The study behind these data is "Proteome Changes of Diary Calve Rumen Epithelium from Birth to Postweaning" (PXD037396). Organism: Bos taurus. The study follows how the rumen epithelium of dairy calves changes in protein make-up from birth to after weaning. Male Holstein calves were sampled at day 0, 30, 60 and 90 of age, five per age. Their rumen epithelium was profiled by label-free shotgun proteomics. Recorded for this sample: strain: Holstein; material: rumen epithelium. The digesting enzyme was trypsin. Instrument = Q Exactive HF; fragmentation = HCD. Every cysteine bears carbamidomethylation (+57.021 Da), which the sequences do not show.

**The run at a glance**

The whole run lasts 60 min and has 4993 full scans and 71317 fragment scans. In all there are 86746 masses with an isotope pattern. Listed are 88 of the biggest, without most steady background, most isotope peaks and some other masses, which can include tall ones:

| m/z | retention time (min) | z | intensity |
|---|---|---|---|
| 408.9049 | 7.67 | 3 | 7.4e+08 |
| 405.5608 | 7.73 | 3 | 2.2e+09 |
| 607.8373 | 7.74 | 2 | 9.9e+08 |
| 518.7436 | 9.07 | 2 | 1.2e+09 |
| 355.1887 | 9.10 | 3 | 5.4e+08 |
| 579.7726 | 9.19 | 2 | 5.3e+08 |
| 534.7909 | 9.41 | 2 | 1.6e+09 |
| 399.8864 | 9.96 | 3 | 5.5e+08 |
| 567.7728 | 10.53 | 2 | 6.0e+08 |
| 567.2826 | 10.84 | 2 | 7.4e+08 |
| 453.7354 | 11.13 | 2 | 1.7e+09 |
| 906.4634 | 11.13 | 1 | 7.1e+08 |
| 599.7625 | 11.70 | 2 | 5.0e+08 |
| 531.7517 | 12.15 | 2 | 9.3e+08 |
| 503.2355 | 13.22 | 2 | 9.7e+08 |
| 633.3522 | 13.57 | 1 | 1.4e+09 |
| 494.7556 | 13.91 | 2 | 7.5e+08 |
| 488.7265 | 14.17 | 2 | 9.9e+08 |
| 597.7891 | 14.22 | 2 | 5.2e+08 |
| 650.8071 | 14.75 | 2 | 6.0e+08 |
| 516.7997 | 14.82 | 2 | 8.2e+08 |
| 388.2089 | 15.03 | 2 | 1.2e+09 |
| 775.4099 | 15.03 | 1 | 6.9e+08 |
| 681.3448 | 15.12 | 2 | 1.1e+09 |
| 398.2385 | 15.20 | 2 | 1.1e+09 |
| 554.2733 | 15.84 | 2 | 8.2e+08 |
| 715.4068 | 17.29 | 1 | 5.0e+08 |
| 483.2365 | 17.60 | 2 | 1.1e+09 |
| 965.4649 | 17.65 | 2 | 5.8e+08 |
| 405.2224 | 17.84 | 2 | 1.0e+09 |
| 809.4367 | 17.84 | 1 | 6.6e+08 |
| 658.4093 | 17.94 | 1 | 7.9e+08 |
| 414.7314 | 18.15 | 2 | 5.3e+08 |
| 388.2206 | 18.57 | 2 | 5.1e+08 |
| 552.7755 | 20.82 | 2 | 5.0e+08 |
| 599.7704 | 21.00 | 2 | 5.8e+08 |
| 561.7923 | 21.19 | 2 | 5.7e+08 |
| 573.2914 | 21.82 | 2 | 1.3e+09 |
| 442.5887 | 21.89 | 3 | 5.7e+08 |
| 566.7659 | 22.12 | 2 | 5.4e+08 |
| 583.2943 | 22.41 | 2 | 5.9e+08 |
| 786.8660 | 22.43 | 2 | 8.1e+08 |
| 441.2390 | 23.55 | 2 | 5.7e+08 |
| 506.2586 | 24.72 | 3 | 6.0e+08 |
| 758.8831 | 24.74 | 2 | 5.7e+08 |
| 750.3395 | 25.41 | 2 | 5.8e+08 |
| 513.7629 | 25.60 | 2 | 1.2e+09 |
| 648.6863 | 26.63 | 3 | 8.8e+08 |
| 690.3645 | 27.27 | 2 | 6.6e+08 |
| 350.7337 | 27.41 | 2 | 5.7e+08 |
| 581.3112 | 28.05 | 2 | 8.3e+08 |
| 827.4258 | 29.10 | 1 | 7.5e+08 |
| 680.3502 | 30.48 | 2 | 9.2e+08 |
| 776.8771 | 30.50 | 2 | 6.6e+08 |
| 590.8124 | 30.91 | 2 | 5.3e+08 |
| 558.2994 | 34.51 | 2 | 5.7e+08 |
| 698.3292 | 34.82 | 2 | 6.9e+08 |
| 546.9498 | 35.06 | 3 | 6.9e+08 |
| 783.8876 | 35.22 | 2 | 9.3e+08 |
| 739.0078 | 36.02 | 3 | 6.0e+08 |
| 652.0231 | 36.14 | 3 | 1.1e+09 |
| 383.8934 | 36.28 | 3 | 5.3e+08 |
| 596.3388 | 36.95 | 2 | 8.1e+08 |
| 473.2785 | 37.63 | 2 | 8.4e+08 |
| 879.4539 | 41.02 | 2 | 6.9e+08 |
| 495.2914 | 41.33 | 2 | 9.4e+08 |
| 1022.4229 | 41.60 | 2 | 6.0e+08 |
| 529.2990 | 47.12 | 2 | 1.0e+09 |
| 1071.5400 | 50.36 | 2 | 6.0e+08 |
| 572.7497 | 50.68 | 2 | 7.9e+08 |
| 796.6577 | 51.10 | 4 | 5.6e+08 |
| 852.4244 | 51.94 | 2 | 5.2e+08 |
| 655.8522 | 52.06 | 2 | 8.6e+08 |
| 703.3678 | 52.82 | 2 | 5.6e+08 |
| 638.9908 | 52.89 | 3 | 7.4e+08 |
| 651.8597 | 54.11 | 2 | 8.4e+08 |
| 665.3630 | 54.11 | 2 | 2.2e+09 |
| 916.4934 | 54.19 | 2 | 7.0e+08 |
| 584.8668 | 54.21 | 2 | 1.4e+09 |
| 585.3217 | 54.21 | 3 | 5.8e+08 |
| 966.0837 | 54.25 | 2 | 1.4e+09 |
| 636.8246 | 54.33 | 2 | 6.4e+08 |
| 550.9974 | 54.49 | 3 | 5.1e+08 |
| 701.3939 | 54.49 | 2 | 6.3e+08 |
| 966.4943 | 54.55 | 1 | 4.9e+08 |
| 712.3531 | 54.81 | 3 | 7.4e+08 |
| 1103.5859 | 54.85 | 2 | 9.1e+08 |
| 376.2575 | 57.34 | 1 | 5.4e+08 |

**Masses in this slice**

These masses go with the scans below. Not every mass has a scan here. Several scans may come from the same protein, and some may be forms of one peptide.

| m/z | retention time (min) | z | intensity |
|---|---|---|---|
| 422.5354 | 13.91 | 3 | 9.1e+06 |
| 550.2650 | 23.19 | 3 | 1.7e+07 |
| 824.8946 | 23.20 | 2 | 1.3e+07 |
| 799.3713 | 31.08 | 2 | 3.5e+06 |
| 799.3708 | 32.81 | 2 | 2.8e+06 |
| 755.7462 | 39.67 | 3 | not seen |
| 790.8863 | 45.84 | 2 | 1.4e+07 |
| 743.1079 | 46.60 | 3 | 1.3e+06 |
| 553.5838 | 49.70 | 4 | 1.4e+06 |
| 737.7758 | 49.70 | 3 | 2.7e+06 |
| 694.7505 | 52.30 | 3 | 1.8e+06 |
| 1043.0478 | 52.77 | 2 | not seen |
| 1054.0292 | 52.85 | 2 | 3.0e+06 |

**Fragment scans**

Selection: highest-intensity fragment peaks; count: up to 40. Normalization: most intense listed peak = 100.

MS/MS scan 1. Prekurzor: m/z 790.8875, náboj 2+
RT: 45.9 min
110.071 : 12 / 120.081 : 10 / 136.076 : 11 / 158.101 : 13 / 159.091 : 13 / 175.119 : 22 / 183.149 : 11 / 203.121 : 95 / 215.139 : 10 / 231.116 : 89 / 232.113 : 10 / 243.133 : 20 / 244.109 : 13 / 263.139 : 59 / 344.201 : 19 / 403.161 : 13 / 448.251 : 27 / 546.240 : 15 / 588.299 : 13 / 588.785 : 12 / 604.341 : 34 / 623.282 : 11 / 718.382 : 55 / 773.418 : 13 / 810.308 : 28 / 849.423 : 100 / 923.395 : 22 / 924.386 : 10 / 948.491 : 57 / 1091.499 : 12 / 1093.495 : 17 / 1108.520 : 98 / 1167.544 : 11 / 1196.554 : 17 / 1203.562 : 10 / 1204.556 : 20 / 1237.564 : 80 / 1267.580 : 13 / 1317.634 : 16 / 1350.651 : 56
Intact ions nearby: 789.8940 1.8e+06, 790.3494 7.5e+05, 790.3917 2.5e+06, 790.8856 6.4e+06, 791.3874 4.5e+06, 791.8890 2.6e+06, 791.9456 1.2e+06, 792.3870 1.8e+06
Peptide: MVLECVMNGVTATR (99%)
Source protein: Fatty acid-binding protein, adipocyte (FABP4, P48035)
Peak annotations: y1 = 175.119 | a2 = 203.121 | int(LE-CO) = 215.139 | b2 = 231.116 | int(LE) = 243.133 | b3 = 344.201 | int(LEC) = 403.161 | y4 = 448.251 | y6 = 604.341 | y7 = 718.382 | y8 = 849.423 | y9 = 948.491 | y10-NH3 = 1091.499 | y10 = 1108.520 | y11 = 1237.564 | y12 = 1350.651

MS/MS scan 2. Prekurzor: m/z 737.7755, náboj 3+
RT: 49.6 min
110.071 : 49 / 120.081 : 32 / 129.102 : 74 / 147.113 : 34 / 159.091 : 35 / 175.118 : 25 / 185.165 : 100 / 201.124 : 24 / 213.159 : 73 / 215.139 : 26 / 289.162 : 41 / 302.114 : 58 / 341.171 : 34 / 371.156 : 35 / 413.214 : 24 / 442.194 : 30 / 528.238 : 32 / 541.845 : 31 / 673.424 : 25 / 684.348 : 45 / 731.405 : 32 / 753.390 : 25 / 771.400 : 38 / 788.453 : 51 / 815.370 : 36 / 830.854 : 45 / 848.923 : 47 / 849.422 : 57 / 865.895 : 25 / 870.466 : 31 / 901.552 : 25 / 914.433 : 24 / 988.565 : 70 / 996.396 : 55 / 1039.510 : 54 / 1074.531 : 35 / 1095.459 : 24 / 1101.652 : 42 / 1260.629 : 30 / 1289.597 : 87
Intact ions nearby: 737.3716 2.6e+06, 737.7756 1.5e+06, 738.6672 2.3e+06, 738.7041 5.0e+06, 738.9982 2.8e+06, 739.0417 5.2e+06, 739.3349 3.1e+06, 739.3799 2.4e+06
Peptide: KVAGMAKPTLIISLN[+0.9840]GGVVTIK (90%)
Source protein: Fatty acid-binding protein, adipocyte (FABP4, P48035)
Peak annotations: y1-H2O = 129.102 | y1 = 147.113 | y7 = 673.424 | y8 = 788.453 | y10 = 988.565 | y11 = 1101.652

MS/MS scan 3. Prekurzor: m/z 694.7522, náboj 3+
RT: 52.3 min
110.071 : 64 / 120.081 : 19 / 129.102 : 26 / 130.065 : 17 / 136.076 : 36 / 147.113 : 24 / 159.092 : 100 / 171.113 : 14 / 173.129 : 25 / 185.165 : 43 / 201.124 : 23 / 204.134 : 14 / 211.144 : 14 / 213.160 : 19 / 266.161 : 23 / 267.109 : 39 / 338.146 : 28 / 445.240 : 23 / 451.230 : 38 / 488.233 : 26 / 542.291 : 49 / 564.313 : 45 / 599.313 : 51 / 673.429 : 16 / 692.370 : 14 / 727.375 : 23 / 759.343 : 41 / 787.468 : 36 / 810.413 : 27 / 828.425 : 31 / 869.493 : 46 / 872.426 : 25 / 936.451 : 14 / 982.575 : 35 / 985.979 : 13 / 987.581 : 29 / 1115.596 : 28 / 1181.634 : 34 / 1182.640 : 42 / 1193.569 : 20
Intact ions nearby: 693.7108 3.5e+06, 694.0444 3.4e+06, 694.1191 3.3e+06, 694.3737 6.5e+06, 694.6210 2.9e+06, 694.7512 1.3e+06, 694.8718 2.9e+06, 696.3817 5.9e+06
Peptide: VAGMAKPTLIISLNGGVVTIK (90%)
Source protein: Fatty acid-binding protein, adipocyte (FABP4, P48035)
Peak annotations: y1-H2O = 129.102 | y1 = 147.113 | b2 = 171.113 | y7 = 673.429 | y8 = 787.468 | b9 = 869.493 | b10 = 982.575 | y10 = 987.581

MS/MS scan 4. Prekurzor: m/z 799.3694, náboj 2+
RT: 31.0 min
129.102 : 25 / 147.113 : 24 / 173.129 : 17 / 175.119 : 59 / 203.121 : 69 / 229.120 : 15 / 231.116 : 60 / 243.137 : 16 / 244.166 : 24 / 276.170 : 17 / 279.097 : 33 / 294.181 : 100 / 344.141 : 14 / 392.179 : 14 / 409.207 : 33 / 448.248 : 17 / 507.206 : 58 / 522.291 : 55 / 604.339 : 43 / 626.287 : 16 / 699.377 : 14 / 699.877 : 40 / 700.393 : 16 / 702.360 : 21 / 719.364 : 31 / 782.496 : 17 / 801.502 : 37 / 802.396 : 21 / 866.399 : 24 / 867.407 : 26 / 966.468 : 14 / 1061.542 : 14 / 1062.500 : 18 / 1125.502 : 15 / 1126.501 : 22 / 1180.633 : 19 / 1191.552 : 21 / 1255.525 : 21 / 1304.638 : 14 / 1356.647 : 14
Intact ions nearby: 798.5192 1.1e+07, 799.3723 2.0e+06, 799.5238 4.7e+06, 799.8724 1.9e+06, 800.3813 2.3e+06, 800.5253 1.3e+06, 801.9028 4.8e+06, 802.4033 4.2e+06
Compared with scan 1, this peptide measures about 16.96 Da heavier. The peaks in common include scan 1's b2, y1, y4 and y6. Moved by the same mass: that scan's y8 to 866.399, y10 to 1125.502.
Peptide: MVLECVM[+15.9949]N[+0.9840]GVTATR (99%)
Source protein: Fatty acid-binding protein, adipocyte (FABP4, P48035)
Peak annotations: y1 = 175.119 | a2 = 203.121 | b2 = 231.116 | y2 = 276.170 | y4 = 448.248 | y6 = 604.339 | y7 = 719.364 | y8 = 866.399 | y8 13C = 867.407 | y10 = 1125.502

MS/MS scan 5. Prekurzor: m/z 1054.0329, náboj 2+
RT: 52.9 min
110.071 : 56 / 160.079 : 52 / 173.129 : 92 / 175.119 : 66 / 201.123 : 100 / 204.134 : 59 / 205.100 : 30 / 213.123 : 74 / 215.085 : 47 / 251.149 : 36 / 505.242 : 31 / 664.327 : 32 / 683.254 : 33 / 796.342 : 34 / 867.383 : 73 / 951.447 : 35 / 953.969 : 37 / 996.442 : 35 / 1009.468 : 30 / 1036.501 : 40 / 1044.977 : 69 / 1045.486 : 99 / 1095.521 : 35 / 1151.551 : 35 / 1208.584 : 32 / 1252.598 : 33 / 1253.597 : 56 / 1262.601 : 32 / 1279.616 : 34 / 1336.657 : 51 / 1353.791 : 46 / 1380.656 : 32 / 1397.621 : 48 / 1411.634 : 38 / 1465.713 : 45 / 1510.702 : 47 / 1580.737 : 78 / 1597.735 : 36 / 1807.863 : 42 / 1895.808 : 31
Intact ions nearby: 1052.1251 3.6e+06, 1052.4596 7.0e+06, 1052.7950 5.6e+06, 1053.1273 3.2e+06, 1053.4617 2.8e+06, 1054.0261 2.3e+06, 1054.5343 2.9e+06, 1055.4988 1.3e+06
Peptide: SIVNLDEGALVQVQNWDGK + a sodium ion in place of a proton (+21.982 Da) (site open) (90%)
Source protein: Fatty acid-binding protein, adipocyte (FABP4, P48035)
Peak annotations: a2 = 173.129 | b2 = 201.123 | y2 = 204.134 | y17(2+) = 953.969 | y8 = 996.442 | y9 = 1095.521 | y10 = 1208.584 | y11-NH3 = 1262.601 | y11 = 1279.616 | y12 = 1336.657 | y13 = 1465.713 | y14 = 1580.737 | y16 = 1807.863

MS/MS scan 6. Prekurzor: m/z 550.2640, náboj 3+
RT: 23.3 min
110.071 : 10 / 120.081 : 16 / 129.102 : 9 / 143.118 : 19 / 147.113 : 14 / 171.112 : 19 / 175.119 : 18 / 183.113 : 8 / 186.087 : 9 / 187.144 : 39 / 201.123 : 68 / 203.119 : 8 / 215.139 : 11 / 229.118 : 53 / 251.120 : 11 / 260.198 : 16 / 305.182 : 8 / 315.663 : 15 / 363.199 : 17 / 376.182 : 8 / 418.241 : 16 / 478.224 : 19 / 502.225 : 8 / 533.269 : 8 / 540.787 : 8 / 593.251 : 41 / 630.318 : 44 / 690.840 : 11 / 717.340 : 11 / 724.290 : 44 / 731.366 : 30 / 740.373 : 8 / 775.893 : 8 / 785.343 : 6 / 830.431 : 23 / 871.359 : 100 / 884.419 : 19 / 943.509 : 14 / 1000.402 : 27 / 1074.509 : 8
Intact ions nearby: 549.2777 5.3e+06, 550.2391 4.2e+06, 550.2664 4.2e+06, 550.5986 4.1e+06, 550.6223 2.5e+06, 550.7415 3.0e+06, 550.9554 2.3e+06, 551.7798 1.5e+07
Peptide: LGQEFDEVTPDDRK (99%)
Source protein: a variant or close relative of Fatty acid-binding protein, adipocyte (FABP4, P48035)
Peak annotations: immonium F = 120.081 | y1-H2O = 129.102 | a2 = 143.118 | y1 = 147.113 | b2 = 171.112 | y5(2+) = 315.663 | y3 = 418.241 | y4 = 533.269 | y5 = 630.318 | y6 = 731.366 | y7 = 830.431 | y9 = 1074.509
Further peaks fit a co-eluting peptide: VEFMDDTSR, 2+, precursor 550.24. Ions: y1 = 175.119 | b2 = 229.118 | y3 = 363.199 | y4 = 478.224 | y5 = 593.251 | y6 = 724.290 | y7 = 871.359 | y8 = 1000.402

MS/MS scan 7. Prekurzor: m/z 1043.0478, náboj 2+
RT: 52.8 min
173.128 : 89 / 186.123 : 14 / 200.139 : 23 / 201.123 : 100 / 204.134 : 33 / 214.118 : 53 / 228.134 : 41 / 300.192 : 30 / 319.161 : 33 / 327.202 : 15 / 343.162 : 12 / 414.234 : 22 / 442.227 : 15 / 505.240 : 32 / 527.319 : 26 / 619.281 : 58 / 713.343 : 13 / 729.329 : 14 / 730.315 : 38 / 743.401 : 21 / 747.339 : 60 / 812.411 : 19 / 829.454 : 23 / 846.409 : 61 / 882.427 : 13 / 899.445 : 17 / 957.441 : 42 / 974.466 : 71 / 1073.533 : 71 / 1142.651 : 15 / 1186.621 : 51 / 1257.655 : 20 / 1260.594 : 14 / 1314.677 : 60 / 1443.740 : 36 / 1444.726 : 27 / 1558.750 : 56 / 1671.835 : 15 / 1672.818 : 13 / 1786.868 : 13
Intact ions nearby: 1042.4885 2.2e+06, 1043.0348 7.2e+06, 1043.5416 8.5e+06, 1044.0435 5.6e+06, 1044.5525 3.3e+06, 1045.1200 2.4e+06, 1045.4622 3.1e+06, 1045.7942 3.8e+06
Relative to scan 5, this peptide measures about 21.97 Da lighter. Recurring here: scan 5's b2 and y2. Shifted by that mass: scan 5's y8 to 974.466, y9 to 1073.533, y10 to 1186.621, y11 to 1257.655, y12 to 1314.677.
Peptide: SIVNLDEGALVQVQNWDGK (90%)
Source protein: Fatty acid-binding protein, adipocyte (FABP4, P48035)
Peak annotations: a2 = 173.128 | y2-H2O = 186.123 | int(NL-CO) = 200.139 | b2 = 201.123 | y2 = 204.134 | int(VN) = 214.118 | int(NL) = 228.134 | b3 = 300.192 | y3 = 319.161 | int(IVN) = 327.202 | int(NLD) = 343.162 | b4 = 414.234 | int(VNLD) = 442.227 | y4 = 505.240 | b5 = 527.319 | y5 = 619.281 | y6-H2O = 729.329 | y6-NH3 = 730.315 | y6 = 747.339 | y7 = 846.409 | b9-NH3 = 882.427 | b9 = 899.445 | y8-NH3 = 957.441 | y8 = 974.466 | y9 = 1073.533 | y10 = 1186.621 | y11 = 1257.655 | y12 = 1314.677 | y14 = 1558.750 | y15 = 1671.835

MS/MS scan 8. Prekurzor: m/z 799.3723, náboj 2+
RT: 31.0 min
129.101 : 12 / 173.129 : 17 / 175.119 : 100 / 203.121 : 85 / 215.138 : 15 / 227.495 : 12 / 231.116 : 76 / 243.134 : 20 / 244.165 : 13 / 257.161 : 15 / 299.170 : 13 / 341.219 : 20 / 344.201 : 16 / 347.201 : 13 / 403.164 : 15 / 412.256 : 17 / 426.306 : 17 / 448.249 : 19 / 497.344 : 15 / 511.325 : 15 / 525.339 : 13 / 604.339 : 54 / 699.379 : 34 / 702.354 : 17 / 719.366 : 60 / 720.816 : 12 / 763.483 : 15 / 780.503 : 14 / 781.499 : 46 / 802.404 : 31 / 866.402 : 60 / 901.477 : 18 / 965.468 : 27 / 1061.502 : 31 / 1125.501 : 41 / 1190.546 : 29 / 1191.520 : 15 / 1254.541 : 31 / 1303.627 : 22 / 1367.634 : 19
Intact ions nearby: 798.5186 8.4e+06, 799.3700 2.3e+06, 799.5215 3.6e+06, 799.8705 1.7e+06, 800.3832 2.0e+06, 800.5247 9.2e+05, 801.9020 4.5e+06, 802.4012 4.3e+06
The same precursor as scan 4 and at about the same time. Shared peaks include scan 4's b2, y1, y4, y6, y7, y8 and y10.
Peptide: MVLECVM[+15.9949]N[+0.9840]GVTATR (99%)
Source protein: Fatty acid-binding protein, adipocyte (FABP4, P48035)
Peak annotations: y1 = 175.119 | a2 = 203.121 | int(LE-CO) = 215.138 | b2 = 231.116 | int(LE) = 243.134 | b3 = 344.201 | y3 = 347.201 | int(LEC) = 403.164 | y4 = 448.249 | y6 = 604.339 | y7 = 719.366 | y8-CH4SO = 802.404 | y8 = 866.402 | y9-CH4SO = 901.477 | y9 = 965.468 | y10-CH4SO = 1061.502 | y10 = 1125.501 | y11-CH4SO = 1190.546 | y11 = 1254.541 | y12-CH4SO = 1303.627 | y12 = 1367.634

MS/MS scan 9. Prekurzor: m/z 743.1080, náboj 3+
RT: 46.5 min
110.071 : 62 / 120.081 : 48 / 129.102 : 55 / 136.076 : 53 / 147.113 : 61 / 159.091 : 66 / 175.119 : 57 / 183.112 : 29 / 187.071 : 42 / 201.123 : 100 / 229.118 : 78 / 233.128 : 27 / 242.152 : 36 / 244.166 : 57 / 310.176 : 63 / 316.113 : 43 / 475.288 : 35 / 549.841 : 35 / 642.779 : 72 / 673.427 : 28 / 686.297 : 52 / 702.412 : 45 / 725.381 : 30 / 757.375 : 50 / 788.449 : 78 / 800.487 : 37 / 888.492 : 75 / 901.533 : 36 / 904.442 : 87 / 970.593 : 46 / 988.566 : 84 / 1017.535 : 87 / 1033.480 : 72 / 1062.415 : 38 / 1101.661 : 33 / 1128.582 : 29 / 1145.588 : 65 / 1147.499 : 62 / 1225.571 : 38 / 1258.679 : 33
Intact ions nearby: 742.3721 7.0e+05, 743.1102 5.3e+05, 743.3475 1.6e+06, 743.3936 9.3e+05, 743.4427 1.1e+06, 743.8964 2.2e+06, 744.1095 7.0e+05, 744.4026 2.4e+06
Compared with scan 2, the neutral mass is about 16.00 Da heavier. Shared peaks include that scan's y1, y7, y8, y10 and y11.
Peptide: KVAGM[+15.9949]AKPTLIISLN[+0.9840]GGVVTIK (65%) / KVAGMAKP[+15.9949]TLIISLN[+0.9840]GGVVTIK (25%)
Same sequence; the site is what is uncertain.
Source protein: Fatty acid-binding protein, adipocyte (FABP4, P48035)
Peak annotations under the best match: y1-H2O = 129.102 | y1 = 147.113 | y7 = 673.427 | y8 = 788.449 | y9 = 901.533 | y10 = 988.566 | y11 = 1101.661

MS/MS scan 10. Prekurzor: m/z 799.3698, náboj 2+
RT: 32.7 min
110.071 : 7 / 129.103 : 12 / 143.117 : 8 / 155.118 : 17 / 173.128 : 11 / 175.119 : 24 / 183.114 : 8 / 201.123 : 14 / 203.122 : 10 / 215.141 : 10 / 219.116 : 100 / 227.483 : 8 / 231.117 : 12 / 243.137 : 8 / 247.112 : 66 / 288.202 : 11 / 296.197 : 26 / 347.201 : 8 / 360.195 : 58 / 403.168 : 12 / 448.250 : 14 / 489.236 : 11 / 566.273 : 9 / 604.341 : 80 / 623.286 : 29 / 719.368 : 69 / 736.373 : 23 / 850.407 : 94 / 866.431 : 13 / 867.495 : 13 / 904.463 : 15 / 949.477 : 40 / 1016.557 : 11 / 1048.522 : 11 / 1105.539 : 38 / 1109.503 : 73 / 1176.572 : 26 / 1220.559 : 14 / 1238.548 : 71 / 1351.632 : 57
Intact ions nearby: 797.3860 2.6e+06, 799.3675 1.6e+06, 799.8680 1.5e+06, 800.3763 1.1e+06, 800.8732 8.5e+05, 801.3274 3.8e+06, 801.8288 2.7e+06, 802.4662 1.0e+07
Same precursor as scan 4, but 2 min later. A modification may sit on another residue here, which would move the fragments between the two sites. The peaks in common include that scan's y1, y4, y6 and y7.
Peptide: M[+15.9949]VLECVMN[+0.9840]GVTATR (99%)
Source protein: Fatty acid-binding protein, adipocyte (FABP4, P48035)
Peak annotations: int(VT-CO) = 173.128 | y1 = 175.119 | b2-CH4SO = 183.114 | int(VT) = 201.123 | int(VM-CO) = 203.122 | a2 = 219.116 | int(VM) = 231.117 | b2 = 247.112 | b3-CH4SO = 296.197 | y3 = 347.201 | b3 = 360.195 | y4 = 448.250 | b4 = 489.236 | y6 = 604.341 | y7 = 719.368 | y8 = 850.407 | y9 = 949.477 | y10 = 1109.503 | y11 = 1238.548 | y12 = 1351.632

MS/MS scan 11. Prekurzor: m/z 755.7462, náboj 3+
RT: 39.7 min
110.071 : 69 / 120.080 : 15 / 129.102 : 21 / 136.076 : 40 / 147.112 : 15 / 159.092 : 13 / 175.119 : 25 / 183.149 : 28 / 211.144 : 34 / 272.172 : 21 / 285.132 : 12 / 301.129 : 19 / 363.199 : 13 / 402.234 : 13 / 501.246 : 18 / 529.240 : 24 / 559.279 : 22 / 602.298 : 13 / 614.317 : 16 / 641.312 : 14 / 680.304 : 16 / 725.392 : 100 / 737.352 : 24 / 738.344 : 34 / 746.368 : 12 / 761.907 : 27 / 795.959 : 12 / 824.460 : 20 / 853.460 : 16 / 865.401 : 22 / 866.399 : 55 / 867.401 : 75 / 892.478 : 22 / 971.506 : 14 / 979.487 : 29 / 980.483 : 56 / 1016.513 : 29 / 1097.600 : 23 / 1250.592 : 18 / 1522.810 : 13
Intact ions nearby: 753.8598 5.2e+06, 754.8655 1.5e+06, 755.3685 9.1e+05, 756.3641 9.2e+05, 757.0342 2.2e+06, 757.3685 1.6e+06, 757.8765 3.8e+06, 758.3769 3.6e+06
Peptide: LPLASPYPLEGSSKPLPDGPTK isolated at M+1 (90%)
Source protein: Calmodulin regulated spectrin associated protein family member 3 (CAMSAP3, E1BPZ9)
Peak annotations: y1-H2O = 129.102 | immonium Y = 136.076 | y1 = 147.112 | a2 = 183.149 | b2 = 211.144 | y4 = 402.234 | y6 = 614.317 | y15(2+) = 761.907 | y8 = 824.460 | y15 = 1522.810

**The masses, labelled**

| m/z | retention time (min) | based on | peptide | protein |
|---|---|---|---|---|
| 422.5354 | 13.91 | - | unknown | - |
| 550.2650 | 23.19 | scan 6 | LGQEFDEVTPDDRK | a variant or close relative of FABP4 |
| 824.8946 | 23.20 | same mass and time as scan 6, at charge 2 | LGQEFDEVTPDDRK | a variant or close relative of FABP4 |
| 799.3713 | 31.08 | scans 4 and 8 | MVLECVM[+15.9949]N[+0.9840]GVTATR | FABP4 |
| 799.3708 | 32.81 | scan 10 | M[+15.9949]VLECVMN[+0.9840]GVTATR | FABP4 |
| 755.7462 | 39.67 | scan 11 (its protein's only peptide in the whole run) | LPLASPYPLEGSSKPLPDGPTK isolated at M+1 | CAMSAP3 (rests on one peptide) |
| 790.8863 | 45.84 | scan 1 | MVLECVMNGVTATR | FABP4 |
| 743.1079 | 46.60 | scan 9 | KVAGM[+15.9949]AKPTLIISLN[+0.9840]GGVVTIK (site uncertain) | FABP4 |
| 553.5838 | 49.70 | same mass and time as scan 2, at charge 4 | KVAGMAKPTLIISLN[+0.9840]GGVVTIK | FABP4 |
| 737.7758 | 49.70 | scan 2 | KVAGMAKPTLIISLN[+0.9840]GGVVTIK | FABP4 |
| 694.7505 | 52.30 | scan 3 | VAGMAKPTLIISLNGGVVTIK | FABP4 |
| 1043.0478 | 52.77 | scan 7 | SIVNLDEGALVQVQNWDGK | FABP4 |
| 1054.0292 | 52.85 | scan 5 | SIVNLDEGALVQVQNWDGK and a sodium ion in place of a proton (+21.982 Da), position not fixed by the fragments | FABP4 |

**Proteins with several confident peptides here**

- Scans 1, 2, 3, 4, 5, 6, 7, 8, 9 and 10: 5 peptides of Fatty acid-binding protein, adipocyte (FABP4, P48035) or of its close relatives.